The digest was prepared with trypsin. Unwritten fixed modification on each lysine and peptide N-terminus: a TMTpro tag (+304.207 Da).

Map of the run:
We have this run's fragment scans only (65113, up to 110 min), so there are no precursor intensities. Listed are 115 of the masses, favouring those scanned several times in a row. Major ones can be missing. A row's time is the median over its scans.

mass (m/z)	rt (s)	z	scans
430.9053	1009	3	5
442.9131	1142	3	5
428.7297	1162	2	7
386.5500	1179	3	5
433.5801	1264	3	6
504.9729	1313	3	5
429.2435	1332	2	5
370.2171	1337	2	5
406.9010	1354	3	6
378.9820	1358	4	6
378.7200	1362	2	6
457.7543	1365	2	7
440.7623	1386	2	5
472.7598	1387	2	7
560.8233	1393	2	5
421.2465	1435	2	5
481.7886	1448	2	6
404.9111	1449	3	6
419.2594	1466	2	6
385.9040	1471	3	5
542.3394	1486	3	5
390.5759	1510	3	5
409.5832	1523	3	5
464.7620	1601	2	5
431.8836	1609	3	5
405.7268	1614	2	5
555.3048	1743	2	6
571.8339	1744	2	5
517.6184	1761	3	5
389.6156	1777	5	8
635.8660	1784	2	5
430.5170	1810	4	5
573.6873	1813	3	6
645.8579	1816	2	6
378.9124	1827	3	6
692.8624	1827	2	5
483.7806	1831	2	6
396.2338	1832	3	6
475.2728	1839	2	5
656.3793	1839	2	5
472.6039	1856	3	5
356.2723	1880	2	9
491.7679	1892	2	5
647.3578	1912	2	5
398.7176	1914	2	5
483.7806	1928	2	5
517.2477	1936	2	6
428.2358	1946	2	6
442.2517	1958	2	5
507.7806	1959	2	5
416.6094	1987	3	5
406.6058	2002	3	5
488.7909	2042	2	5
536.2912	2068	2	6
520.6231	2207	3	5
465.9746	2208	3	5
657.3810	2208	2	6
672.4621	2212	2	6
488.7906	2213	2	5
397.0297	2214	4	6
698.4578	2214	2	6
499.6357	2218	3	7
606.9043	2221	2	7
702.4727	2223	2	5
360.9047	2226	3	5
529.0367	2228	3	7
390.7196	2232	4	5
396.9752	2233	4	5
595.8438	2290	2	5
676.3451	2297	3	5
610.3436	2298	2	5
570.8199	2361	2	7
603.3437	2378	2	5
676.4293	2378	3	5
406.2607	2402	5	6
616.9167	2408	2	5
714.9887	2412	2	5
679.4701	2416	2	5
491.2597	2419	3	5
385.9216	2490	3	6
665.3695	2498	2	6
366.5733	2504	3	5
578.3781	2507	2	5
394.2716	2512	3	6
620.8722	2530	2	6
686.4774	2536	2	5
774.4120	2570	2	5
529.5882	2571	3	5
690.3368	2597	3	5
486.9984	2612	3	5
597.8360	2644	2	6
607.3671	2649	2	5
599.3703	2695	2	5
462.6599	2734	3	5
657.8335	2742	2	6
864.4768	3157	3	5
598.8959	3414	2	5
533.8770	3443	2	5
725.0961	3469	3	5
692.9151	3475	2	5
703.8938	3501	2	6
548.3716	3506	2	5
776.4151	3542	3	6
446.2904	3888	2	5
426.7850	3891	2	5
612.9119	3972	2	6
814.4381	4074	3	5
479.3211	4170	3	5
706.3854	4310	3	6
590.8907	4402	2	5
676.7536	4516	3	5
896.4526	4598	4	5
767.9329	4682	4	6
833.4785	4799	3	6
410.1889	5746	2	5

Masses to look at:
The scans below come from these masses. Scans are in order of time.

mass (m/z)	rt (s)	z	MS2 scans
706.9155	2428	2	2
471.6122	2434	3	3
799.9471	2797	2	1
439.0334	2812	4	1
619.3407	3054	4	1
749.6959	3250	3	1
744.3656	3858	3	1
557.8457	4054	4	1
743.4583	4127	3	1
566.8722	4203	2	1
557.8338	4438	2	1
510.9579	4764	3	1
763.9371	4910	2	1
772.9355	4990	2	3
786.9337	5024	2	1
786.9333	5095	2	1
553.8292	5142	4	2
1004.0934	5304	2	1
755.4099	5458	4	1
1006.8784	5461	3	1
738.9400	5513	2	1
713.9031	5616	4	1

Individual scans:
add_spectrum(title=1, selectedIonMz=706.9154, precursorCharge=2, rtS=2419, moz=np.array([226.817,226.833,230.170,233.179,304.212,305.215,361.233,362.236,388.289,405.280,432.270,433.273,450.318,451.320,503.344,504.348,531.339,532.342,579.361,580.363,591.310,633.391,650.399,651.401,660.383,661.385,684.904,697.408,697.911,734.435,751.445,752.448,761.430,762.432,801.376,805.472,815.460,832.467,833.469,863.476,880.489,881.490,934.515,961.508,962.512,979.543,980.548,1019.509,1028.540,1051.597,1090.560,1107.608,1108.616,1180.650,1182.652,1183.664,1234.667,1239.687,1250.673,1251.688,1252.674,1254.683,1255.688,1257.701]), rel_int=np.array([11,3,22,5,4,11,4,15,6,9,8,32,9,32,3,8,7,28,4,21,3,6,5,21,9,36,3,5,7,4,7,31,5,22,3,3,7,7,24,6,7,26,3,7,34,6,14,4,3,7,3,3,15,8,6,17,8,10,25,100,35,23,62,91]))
What each peak is: b4 (661.385), b7 (962.512), y1 (451.320), b2 (433.273), y4 (752.448), b3 (532.342), y5 (881.490), b6 (833.469), b5 (762.432), y3 (651.401), y2 (580.363), b1 (362.236), cleaved tag (305.215), a2 (405.280), a3 (504.348), parent-H2O²⁺ (697.911), y7 (1051.597), b6-H2O (815.460), y5-H2O (863.476), y3-H2O (633.391), y4-H2O (734.435), a7 (934.515), a6 (805.472)
Best hit: GAVETAEK
Confidence: 99%

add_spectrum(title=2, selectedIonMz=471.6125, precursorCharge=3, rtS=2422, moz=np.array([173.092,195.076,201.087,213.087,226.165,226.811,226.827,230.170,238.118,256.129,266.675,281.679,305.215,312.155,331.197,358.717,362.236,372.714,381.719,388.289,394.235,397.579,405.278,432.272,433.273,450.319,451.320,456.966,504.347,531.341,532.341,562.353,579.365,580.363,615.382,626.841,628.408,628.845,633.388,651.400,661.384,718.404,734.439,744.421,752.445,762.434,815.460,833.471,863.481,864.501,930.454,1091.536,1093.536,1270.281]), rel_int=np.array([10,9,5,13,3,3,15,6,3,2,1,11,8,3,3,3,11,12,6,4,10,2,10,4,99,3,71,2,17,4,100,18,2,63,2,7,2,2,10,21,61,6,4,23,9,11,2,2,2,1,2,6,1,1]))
Same neutral mass as scan 1, in a different charge state and at about the same time. Shared peaks include scan 1's b3, b4, b5, b6, y1, y2, y3 and y4.
What each peak is: b3 (532.341), b2 (433.273), y1 (451.320), y2 (580.363), b4 (661.384), b5-H2O (744.421), y3 (651.400), y2-H2O (562.353), a3 (504.347), b5 (762.434), y2-H2O²⁺ (281.679), b1 (362.236), a2 (405.278), internal-TA (173.092), y3-H2O (633.388), y4 (752.445), cleaved tag (305.215), internal-AE (201.087), y4-H2O (734.439), y1²⁺ (226.165), b6 (833.471), y5-H2O (863.481), b6-H2O (815.460)
Best hit: GAVETAEK
Confidence: 99%

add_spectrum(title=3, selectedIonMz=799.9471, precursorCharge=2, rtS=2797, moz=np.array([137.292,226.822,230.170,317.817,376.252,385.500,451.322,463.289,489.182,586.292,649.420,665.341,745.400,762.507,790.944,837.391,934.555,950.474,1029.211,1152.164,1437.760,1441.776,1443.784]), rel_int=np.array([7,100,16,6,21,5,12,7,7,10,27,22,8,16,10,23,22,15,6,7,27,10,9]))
What each peak is: y3 (649.420), b6 (837.391), y6 (934.555), b4 (665.341), b1 (376.252), y4 (762.507), b7 (950.474), y1 (451.322), parent-H2O²⁺ (790.944), b2 (463.289)
Best hit: ASSN[Deamidated]GDLPTK
Confidence: 99%

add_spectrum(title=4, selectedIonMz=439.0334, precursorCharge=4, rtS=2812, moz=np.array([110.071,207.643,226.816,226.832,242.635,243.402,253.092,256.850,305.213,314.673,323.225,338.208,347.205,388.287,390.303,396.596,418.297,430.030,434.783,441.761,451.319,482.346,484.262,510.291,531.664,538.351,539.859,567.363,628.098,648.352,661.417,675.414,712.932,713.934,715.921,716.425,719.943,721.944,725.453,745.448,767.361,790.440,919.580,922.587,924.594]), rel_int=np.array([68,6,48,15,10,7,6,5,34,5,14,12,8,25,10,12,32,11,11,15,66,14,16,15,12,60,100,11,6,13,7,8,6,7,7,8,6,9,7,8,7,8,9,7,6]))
What each peak is: b4²⁺ (539.859), Imm-H (110.071), y1 (451.319), y2 (538.351), cleaved tag (305.213), b1 (418.297), b3²⁺ (482.346), y3²⁺ (338.208), a1 (390.303), y3 (675.414), y4 (790.440), internal-LKD (661.417), internal-DH (253.092)
Best hit: ILKDHSK
Confidence: 98%

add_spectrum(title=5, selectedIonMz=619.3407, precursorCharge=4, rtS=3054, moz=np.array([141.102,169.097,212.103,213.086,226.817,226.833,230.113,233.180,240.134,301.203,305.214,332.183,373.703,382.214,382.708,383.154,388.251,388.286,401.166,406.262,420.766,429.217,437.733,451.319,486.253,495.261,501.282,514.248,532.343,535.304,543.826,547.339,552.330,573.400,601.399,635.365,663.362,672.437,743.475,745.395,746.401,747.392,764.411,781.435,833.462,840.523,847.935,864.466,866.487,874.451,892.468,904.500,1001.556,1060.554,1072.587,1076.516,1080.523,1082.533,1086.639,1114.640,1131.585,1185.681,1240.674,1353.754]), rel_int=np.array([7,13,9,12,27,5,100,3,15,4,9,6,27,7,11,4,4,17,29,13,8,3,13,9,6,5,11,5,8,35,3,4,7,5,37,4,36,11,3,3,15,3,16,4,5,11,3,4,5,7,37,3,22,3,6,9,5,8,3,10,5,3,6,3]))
What each peak is: y2 (230.113), b5 (892.468), internal-PAK (601.399), b3 (663.362), b2 (535.304), internal-PTSD (401.166), b4 (764.411), internal-PAA (240.134), b4-H2O (746.401), b1 (406.262), y2-NH3 (213.086), internal-PAAPAK (840.523), internal-APAK (672.437), cleaved tag (305.214), y2-H2O (212.103), b5-H2O (874.451), b11²⁺ (866.487), internal-PTSDI (514.248), b8 (1131.585), a3 (635.365), b7 (1060.554)
Best hit: TEQTQPAAPAKPTSDIPN
Confidence: 99%

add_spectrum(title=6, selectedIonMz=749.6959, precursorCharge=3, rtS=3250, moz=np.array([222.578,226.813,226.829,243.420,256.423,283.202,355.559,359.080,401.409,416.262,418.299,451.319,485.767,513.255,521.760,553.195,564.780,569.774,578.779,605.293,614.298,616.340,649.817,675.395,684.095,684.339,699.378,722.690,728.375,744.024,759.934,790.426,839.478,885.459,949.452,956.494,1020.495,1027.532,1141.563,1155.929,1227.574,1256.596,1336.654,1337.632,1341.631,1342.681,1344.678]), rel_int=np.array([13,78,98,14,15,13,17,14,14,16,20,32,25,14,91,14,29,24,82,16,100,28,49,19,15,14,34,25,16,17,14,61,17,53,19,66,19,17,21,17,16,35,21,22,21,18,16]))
What each peak is: b8²⁺ (614.298), b6²⁺ (521.760), b7²⁺ (578.779), y8-CH4SO (956.494), b4 (790.426), y7-CH4SO (885.459), b9²⁺ (649.817), y11-CH4SO (1256.596), y6-CH4SO (699.378), y5 (616.340), b7-H2O²⁺ (569.774), b1 (418.299), y8 (1020.495), b3 (675.395), y7 (949.452), y9-CH4SO (1027.532), parent-NH3³⁺ (744.024), y3 (416.262), b8-H2O²⁺ (605.293)
Best hit: LQEDHDNAAWM[Oxidation]AEQLR
Confidence: 99%

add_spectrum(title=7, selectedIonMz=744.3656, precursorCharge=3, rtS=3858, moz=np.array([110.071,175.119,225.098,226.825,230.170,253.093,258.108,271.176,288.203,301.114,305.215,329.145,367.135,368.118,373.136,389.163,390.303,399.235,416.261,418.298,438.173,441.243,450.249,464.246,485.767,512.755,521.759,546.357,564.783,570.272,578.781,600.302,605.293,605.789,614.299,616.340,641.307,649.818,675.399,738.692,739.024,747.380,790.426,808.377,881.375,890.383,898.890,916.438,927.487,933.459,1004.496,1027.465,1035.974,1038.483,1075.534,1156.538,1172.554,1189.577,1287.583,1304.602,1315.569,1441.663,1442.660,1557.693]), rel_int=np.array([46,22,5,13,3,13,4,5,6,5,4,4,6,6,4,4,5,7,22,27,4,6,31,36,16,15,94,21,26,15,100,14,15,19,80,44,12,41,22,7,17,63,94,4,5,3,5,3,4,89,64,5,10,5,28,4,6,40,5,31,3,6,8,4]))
Relative to scan 6, the neutral mass is about 15.99 Da lighter. The peaks in common include scan 6's b3, b4, b6²⁺, b7²⁺, b8²⁺, b9²⁺, y3 and y5. Moved by the same mass: scan 6's y7 to 933.459, y8 to 1004.496.
What each peak is: b7²⁺ (578.781), b4 (790.426), b6²⁺ (521.759), y7 (933.459), b8²⁺ (614.299), y8 (1004.496), y6 (747.380), Imm-H (110.071), y5 (616.340), b9²⁺ (649.818), y10 (1189.577), b5²⁺ (464.246), y11 (1304.602), y9 (1075.534), b1 (418.298), b3 (675.399), y3 (416.261), y1 (175.119), b2 (546.357), b8-NH3²⁺ (605.789), parent-NH3³⁺ isotope (739.024), b7-NH3²⁺ (570.272), b8-H2O²⁺ (605.293), b6-H2O²⁺ (512.755), internal-DH (253.093), b9-NH3²⁺ (641.307), y12 isotope (1442.660), parent-NH3³⁺ (738.692), y3-NH3 (399.235), internal-DHD (368.118), y12 (1441.663), y2 (288.203), y10-NH3 (1172.554), internal-HDN (367.135), y15-NH3²⁺ (898.890), internal-DH-CO (225.098), a1 (390.303), y11-NH3 (1287.583), y2-NH3 (271.176), internal-DNA (301.114), internal-HDNA (438.173), internal-AEQ (329.145), b11²⁺ (808.377), cleaved tag (305.215), internal-QED (373.136), b5 (927.487), internal-AWM (389.163), internal-QE (258.108), y7-NH3 (916.438)
Best hit: LQEDHDNAAWMAEQLR
Confidence: 99%

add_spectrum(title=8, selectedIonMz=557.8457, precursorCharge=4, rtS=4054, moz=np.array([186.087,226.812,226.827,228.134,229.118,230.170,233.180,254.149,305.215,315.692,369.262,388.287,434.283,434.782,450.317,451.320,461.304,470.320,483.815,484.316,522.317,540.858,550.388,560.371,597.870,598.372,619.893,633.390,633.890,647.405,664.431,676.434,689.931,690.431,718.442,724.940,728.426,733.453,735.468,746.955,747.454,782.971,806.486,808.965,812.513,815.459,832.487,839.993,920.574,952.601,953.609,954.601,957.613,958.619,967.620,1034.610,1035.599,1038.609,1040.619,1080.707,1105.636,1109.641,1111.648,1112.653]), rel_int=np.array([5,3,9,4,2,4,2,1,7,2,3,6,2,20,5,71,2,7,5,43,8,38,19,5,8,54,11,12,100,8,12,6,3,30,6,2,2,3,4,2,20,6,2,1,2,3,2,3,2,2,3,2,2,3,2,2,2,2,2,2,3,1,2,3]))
What each peak is: b6²⁺ (633.890), y1 (451.320), b5²⁺ (598.372), b3²⁺ (484.316), b4²⁺ (540.858), b7²⁺ (690.431), b2²⁺ (434.782), b8²⁺ (747.454), y2 (550.388), y3 (664.431), y3-NH3 (647.405), cleaved tag (305.215), b9²⁺ (782.971), y4-NH3 (718.442), internal-NA (186.087), y4 (735.468), internal-LN (228.134), b1²⁺ (369.262), b10²⁺ (839.993), internal-IN[Deamidated] (229.118), y5-NH3 (832.487), b3 (967.620), b4 (1080.707)
Best hit: KMVIN[Deamidated]ALNANVK
Confidence: 98%

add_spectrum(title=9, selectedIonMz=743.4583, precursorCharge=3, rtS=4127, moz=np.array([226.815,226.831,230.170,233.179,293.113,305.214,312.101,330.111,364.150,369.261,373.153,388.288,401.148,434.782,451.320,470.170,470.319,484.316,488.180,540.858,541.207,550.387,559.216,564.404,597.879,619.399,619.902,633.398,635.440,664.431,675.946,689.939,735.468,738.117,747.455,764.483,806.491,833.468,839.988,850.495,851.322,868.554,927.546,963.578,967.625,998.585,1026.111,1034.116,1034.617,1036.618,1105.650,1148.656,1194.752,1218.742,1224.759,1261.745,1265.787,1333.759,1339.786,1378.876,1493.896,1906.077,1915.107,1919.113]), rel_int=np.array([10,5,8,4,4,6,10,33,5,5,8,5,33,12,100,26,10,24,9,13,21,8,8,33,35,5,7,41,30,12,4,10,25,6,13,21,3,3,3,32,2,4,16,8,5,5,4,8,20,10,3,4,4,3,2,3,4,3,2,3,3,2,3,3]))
The same neutral mass as scan 8, in a different charge state. A modification may sit on another residue here, which would move the fragments between the two sites. Shared peaks include that scan's b3²⁺, b4²⁺, b8²⁺, b10²⁺, y1, y2, y3 and y4.
What each peak is: y1 (451.320), b6²⁺ (633.398), b5²⁺ (597.879), y5 (850.495), y4 (735.468), b3²⁺ (484.316), y7 (1034.617), b8²⁺ (747.455), b4²⁺ (540.858), y3 (664.431), b2²⁺ (434.782), b7²⁺ (689.939), y6 (963.578), y2 (550.387), cleaved tag (305.214), b3 (967.625), b1²⁺ (369.261), y8 (1148.656), b2 (868.554), b5 (1194.752), b6 (1265.787), b10²⁺ (839.988), y5-NH3 (833.468), b7 (1378.876), b8 (1493.896), y9 (1261.745)
Best hit: KMVINALN[Deamidated]ANVK
Confidence: 99%

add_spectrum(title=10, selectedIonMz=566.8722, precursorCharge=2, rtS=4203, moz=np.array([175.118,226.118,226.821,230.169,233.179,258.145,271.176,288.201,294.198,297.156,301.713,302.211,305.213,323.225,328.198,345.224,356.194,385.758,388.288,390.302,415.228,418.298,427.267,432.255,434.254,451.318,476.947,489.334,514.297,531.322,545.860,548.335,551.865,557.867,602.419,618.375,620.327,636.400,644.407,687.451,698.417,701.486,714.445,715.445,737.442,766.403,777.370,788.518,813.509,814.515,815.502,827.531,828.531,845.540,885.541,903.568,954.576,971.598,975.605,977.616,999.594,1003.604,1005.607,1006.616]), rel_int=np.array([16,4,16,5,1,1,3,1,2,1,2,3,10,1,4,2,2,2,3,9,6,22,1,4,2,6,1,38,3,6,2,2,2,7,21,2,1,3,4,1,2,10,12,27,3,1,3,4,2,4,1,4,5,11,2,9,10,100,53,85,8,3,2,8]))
What each peak is: b2 (489.334), y7 (715.445), b1 (418.298), b3 (602.419), y1 (175.118), b6 (845.540), cleaved tag (305.213), b4 (701.486), a1 (390.302), parent-H2O²⁺ (557.867), y4-NH3 (415.228), y5 (531.322), y3-NH3 (328.198), b5 (788.518), b6-H2O (827.531), y4 (432.255), y6 (644.407), y2-NH3 (271.176), y5-NH3 (514.297), y3 (345.224), y7-NH3 (698.417), internal-SGL (258.145), y2 (288.201)
Best hit: IAIVSGLR
Confidence: 99%
Likely co-fragmented peptide: LAPQVFTANK, charge 3, m/z 566.35; its peaks: y1 (451.318), y3 (636.400), b4 (714.445), y4 (737.442), b5 (813.509)

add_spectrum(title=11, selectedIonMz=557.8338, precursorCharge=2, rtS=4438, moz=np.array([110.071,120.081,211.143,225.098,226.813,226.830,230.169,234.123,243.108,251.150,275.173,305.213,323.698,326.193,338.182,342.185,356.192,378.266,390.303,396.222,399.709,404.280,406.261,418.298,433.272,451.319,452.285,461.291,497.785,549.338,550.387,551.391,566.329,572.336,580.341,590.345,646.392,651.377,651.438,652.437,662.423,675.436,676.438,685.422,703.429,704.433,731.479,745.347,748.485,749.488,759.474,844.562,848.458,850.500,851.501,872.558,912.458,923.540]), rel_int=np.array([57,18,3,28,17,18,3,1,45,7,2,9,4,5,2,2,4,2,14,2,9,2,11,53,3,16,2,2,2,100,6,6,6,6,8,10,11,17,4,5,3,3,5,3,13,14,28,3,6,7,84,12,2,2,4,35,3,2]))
What each peak is: b2 (549.338), b4 (759.474), Imm-H (110.071), b1 (418.298), y2 (243.108), b5 (872.558), a4 (731.479), y2-H2O (225.098), a1 (390.303), a5 (844.562), b3 (646.392), cleaved tag (305.213), internal-IH (251.150), y5 (566.329), y3 (356.192), internal-PL (211.143), y3-H2O (338.182), internal-MPL (342.185)
Best hit: IMPLIHS
Confidence: 98%
Likely co-fragmented peptide: TPSLFAPTVK, charge 3, m/z 557.01; its peaks: y1 (451.319), y2 (550.387), b3 (590.345), y3 (651.438), b4 (703.429), y4 (748.485), b5 (850.500)

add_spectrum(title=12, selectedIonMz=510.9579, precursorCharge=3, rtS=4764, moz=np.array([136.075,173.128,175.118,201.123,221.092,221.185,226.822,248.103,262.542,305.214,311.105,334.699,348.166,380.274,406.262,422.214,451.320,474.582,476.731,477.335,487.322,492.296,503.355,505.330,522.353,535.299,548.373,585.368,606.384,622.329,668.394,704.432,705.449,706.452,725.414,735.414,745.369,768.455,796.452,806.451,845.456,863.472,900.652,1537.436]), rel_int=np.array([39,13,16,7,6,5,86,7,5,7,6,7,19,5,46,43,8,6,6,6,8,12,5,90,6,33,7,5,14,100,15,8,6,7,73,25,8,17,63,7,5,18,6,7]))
What each peak is: y5 (622.329), b2 (505.330), b4 (725.414), b5 (796.452), b1 (406.262), y3 (422.214), Imm-Y (136.075), y4 (535.299), y6 (735.414), y2-NH3 (348.166), y8 (863.472), a5 (768.455), y1 (175.118), b3 (668.394), internal-LS-CO (173.128), b2-H2O (487.322), internal-LS (201.123), internal-GW[Trp->Kynurenin] (248.103), y7 (806.451), cleaved tag (305.214), a2 (477.335), internal-YG (221.092), y8-H2O (845.456)
Best hit: TVYGALSLGW[Trp->Kynurenin]R
Confidence: 90%

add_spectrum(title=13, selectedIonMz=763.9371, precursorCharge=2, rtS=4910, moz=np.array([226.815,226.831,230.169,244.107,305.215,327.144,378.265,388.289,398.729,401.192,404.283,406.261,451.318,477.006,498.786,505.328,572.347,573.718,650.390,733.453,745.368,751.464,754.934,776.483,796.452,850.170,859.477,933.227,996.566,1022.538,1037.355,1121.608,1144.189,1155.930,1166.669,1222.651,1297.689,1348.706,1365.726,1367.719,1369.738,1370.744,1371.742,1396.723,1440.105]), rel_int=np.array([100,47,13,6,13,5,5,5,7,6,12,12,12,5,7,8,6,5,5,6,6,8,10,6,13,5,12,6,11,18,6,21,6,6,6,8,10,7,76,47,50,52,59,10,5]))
Compared with scan 12, the neutral mass is about 3.99 Da lighter. Shared peaks include scan 12's b1, b2 and b5. Moved by the same mass: that scan's y8 to 859.477.
What each peak is: y10 (1121.608), y9 (1022.538), b5 (796.452), cleaved tag (305.215), y8 (859.477), b1 (406.261), b7 (996.566), parent-H2O²⁺ (754.934), b2 (505.328), b9 (1166.669), y3-NH3 (401.192), a1 (378.265)
Best hit: TVYGALSLGWR
Confidence: 99%

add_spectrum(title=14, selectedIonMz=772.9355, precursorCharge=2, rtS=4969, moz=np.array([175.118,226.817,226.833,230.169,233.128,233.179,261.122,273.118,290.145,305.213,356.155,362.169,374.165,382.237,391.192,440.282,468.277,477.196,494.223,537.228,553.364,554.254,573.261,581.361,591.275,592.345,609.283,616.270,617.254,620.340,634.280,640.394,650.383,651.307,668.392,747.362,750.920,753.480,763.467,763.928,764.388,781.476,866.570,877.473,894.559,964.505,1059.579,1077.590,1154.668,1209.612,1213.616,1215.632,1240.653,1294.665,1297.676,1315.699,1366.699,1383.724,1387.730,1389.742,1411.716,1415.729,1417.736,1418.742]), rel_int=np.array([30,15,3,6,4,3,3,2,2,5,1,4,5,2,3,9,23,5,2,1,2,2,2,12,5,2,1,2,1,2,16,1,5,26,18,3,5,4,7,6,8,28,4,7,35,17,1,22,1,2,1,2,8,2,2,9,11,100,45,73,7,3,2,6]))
What each peak is: b5 (894.559), y1 (175.118), b4 (781.476), y5 (651.307), b1 (468.277), y9 (1077.590), b3 (668.392), y8 (964.505), y5-NH3 (634.280), b2 (581.361), a1 (440.282), y6 (764.388), b4-H2O (763.467), y7 (877.473), parent-H2O²⁺ (763.928), internal-PYTD (477.196), cleaved tag (305.213), y3-NH3 (374.165), b3-H2O (650.383), internal-PYT (362.169), internal-PY-CO (233.128), a4 (753.480), a5 (866.570), internal-PY (261.122), y6-NH3 (747.362), y3 (391.192), y2 (290.145), y2-NH3 (273.118), y4 (554.254), a2 (553.364), a3 (640.394), y4-NH3 (537.228), y9-H2O (1059.579), b7 (1154.668)
Best hit: YLSLLPYTDR
Confidence: 99%

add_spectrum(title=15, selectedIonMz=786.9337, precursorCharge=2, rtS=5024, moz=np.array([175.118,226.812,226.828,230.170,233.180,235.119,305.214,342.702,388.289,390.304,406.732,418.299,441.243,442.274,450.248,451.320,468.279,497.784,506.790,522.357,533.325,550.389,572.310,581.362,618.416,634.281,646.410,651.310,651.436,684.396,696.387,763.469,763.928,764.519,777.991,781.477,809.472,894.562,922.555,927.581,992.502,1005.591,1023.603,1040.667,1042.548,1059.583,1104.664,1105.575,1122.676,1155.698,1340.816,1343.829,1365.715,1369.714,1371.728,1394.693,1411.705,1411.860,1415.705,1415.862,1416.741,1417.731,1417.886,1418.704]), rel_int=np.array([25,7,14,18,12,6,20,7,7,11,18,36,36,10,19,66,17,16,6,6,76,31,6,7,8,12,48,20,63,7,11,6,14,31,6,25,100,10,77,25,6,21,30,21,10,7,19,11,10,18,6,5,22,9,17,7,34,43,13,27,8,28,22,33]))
Relative to scan 14, this peptide measures about 28.00 Da heavier. Recurring here: scan 14's b1, b2, y1 and y5. Moved by the same mass: that scan's b3 to 696.387, b4 to 809.472, b5 to 922.555, y8 to 992.502.
What each peak is: b4 (809.472), b5 (922.555), a4 (781.477), y1 (175.118), cleaved tag (305.214), y5 (651.310), b1 (468.279), y5-NH3 (634.281), b3 (696.387), a5 (894.562), b2 (581.362), y8 (992.502)
Best hit: YLS[Formyl]LLPYTDR
Confidence: 90%

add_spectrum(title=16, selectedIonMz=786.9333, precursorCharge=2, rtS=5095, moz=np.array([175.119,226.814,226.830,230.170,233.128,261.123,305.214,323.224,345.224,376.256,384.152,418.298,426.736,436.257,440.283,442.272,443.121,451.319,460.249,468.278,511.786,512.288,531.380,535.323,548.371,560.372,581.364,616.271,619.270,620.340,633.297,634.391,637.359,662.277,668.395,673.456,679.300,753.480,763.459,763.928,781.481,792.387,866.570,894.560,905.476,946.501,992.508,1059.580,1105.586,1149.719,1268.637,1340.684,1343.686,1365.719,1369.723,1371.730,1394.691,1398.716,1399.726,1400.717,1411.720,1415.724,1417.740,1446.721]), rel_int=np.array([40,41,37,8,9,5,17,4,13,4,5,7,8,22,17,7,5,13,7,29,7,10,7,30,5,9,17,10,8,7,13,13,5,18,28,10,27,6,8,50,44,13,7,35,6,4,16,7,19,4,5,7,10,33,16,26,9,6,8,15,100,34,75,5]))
The same precursor as scan 15. A modification may sit on another residue here, which would move the fragments between the two sites. The peaks in common include that scan's b1, b2, y1 and y8.
What each peak is: b4 (781.481), y1 (175.119), b5 (894.560), b1 (468.278), b3 (668.395), y5 (679.300), y9 (1105.586), y5-NH3 (662.277), b2 (581.364), a1 (440.283), cleaved tag (305.214), y8 (992.508), y6 (792.387), b4-H2O (763.459), a5 (866.570), a4 (753.480), y7 (905.476)
Best hit: YLSLLPYT[Formyl]DR
Confidence: 85%

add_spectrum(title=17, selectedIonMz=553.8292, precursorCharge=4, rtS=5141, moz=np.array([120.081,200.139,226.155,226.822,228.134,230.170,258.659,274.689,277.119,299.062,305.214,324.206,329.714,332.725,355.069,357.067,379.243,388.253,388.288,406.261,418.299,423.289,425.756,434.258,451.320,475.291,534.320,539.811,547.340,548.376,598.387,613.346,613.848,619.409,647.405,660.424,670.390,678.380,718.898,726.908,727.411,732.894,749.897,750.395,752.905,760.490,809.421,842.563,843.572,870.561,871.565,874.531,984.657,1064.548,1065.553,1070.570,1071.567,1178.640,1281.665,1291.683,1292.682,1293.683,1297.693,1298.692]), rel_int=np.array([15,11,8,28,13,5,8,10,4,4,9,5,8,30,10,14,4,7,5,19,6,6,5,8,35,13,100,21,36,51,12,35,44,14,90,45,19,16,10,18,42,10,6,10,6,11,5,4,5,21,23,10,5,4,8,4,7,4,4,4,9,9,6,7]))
What each peak is: b2 (534.320), b3 (647.405), y8²⁺ isotope (613.848), y8²⁺ (613.346), y3²⁺ (332.725), y7²⁺ (539.811), b1 (406.261), y10²⁺ (726.908), Imm-F (120.081), a3 (619.409), y6²⁺ (475.291), b4 (760.490), b5 (874.531), cleaved tag (305.214), y5²⁺ (425.756)
Best hit: TQLINLFEVADGKR
Confidence: 99%

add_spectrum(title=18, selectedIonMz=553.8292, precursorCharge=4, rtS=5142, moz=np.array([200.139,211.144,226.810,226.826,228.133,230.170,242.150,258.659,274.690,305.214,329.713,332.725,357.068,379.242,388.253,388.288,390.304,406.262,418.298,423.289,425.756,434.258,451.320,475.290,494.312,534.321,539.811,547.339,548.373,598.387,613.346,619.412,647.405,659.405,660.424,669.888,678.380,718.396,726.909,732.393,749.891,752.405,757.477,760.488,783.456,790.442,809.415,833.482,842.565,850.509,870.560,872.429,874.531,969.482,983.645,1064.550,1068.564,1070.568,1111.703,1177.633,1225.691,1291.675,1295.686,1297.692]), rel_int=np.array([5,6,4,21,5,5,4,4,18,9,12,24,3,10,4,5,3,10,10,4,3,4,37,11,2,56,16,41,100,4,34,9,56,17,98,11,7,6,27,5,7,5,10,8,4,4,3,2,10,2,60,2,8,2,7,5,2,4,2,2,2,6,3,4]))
Same precursor as scan 17 and at about the same time. Recurring here: that scan's b4, b5, y3²⁺, y5²⁺, y6²⁺, y7²⁺, y8²⁺ and y10²⁺.
What each peak is: b3 (647.405), b2 (534.321), y8²⁺ (613.346), y10²⁺ (726.909), y3²⁺ (332.725), y7²⁺ (539.811), y9²⁺ (669.888), y6²⁺ (475.290), b1 (406.262), cleaved tag (305.214), a3 (619.412), b4 (760.488), b5 (874.531), y10-NH3²⁺ (718.396), y11²⁺ (783.456), y5²⁺ (425.756), y5-NH3 (833.482), y5 (850.509), y8 (1225.691)
Best hit: TQLINLFEVADGKR
Confidence: 99%
Likely co-fragmented peptide: LELPLIQPK, charge 3, m/z 553.69; its peaks: y1 (451.320), b2 (547.339), y2 (548.373), b3 (660.424), b4 (757.477), b5 (870.560), b6 (983.645), b7 (1111.703)

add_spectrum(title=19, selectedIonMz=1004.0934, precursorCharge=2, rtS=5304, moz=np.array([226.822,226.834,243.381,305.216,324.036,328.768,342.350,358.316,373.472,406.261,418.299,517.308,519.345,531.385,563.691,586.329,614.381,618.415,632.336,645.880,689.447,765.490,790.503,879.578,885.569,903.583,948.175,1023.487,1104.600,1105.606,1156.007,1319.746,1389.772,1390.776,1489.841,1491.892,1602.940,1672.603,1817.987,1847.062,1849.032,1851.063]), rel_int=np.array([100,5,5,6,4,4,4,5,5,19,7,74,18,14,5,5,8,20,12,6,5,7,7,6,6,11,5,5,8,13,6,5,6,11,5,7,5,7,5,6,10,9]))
What each peak is: y5 (517.308), b3 (618.415), b1 (406.261), b2 (519.345), y6 (632.336), b6 (903.583), y10 (1104.600), b5 (790.503), y13 (1389.772), b6-H2O (885.569), cleaved tag (305.216), b4 (689.447)
Best hit: TLVATLPVYLN[Deamidated]ALTGR
Confidence: 99%

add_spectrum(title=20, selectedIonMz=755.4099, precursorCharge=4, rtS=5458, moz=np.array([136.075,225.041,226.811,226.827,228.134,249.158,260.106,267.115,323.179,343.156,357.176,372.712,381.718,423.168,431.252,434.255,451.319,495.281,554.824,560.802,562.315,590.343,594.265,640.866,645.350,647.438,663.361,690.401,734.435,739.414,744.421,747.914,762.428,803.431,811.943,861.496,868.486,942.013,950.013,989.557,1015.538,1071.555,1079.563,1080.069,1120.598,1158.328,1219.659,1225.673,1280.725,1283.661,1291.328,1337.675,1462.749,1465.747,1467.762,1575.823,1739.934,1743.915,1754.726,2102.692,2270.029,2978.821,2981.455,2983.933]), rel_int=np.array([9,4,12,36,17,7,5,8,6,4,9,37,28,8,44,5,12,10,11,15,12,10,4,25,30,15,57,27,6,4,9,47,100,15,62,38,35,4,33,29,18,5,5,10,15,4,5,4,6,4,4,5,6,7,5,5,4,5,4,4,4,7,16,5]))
What each peak is: b5 (762.428), y12²⁺ (811.943), b4 (663.361), y11²⁺ (747.914), b6 (861.496), y13²⁺ (868.486), y14²⁺ (950.013), b4-H2O (645.350), b7 (989.557), y10²⁺ (690.401), y9²⁺ (640.866), y15²⁺ (1015.538), internal-VQ (228.134), b8 (1120.598), y12-NH3²⁺ (803.431), y3 (647.438), y1 (451.319), b3 (562.315), y7²⁺ (554.824), y16²⁺ isotope (1080.069), y8²⁺ (590.343), internal-LQD (357.176), b5-H2O (744.421), Imm-Y (136.075), internal-QMY (423.168), y9 (1280.725), a5 (734.435), internal-QM (260.106), b1 (434.255), y16²⁺ (1079.563), b9 (1283.661)
Best hit: EGATVVQMYLQDVTASMSRPVK
Confidence: 99%

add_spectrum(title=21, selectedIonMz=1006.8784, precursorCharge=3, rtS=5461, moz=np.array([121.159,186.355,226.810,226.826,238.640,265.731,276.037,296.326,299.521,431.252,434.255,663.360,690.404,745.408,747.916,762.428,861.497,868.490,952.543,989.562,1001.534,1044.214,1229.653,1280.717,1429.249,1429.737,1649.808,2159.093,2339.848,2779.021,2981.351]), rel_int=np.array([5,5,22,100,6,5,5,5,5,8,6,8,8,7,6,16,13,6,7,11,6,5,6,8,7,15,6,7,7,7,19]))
The same neutral mass as scan 20, in a different charge state and at about the same time. Shared peaks include that scan's b4, b5, b6, b7, y9, y10²⁺, y11²⁺ and y13²⁺.
What each peak is: b5 (762.428), b6 (861.497), b7 (989.562), b4 (663.360), y9 (1280.717), y10²⁺ (690.404), b1 (434.255), y11²⁺ (747.916), y13²⁺ (868.490)
Best hit: EGATVVQMYLQDVTASMSRPVK
Confidence: 90%

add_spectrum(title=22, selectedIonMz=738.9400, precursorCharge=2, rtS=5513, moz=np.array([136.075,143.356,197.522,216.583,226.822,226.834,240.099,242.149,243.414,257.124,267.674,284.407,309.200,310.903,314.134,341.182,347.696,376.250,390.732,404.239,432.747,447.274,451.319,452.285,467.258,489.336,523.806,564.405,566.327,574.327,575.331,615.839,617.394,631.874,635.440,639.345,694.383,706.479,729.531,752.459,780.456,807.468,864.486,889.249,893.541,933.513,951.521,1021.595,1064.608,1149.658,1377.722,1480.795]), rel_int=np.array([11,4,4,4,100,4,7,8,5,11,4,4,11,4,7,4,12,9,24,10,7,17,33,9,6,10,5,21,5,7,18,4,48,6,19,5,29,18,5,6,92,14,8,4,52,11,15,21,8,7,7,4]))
What each peak is: b4 (780.456), b5 (893.541), b3 (617.394), b6 (1021.595), Imm-Y (136.075), b2 (489.336), b1 (376.250), b7 (1149.658), a4 (752.459)
Best hit: ALQYIQQLVP
Confidence: 95%
Likely co-fragmented peptide: FNQIGSLTETLAAIK, charge 3, m/z 738.77; its peaks: y1 (451.319), y2 (564.405), b2 (566.327), y3 (635.440), b3 (694.383), y4 (706.479), b4 (807.468), b5 (864.486), b6 (951.521), b7 (1064.608)

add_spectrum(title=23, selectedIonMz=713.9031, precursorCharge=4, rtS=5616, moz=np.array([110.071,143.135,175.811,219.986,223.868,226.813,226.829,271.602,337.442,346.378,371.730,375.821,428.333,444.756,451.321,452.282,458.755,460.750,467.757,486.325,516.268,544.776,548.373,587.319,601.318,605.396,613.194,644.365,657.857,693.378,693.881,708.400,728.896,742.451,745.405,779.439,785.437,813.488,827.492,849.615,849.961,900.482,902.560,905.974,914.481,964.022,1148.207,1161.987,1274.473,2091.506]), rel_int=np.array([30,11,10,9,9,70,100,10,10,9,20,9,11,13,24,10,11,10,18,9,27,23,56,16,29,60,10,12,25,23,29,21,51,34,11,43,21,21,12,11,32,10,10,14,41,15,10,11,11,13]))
What each peak is: y3 (605.396), y2 (548.373), b11²⁺ (728.896), b4 (779.439), b14²⁺ (914.481), y4 (742.451), b13²⁺ (849.961), Imm-H (110.071), b10²⁺ isotope (693.881), b8²⁺ (601.318), b6²⁺ (516.268), b9²⁺ (657.857), y1 (451.321), b7²⁺ (544.776), b10²⁺ (693.378), b12²⁺ (785.437), b3 (708.400), y5 (813.488), y4²⁺ (371.730), b15²⁺ (964.022), b14-NH3²⁺ (905.974), b5²⁺ (458.755), b1 (452.282)
Best hit: FQQAHN[Deamidated]GILAAIEEVIAHGPK
Confidence: 99%

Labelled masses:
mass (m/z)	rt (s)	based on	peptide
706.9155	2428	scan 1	GAVETAEK
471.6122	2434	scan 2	GAVETAEK
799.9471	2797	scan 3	ASSN[Deamidated]GDLPTK
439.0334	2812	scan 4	ILKDHSK
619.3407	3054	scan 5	TEQTQPAAPAKPTSDIPN
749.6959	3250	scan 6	LQEDHDNAAWM[Oxidation]AEQLR
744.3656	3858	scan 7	LQEDHDNAAWMAEQLR
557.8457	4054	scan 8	KMVIN[Deamidated]ALNANVK
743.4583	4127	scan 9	KMVINALN[Deamidated]ANVK
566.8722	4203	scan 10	IAIVSGLR
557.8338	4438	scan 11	IMPLIHS
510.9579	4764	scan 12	TVYGALSLGW[Trp->Kynurenin]R
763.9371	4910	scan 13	TVYGALSLGWR
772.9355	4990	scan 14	YLSLLPYTDR
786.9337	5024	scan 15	YLS[Formyl]LLPYTDR
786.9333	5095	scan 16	YLSLLPYT[Formyl]DR
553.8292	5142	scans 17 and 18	TQLINLFEVADGKR
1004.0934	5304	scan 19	TLVATLPVYLN[Deamidated]ALTGR
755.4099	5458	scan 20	EGATVVQMYLQDVTASMSRPVK
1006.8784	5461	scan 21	EGATVVQMYLQDVTASMSRPVK
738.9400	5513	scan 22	ALQYIQQLVP
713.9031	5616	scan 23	FQQAHN[Deamidated]GILAAIEEVIAHGPK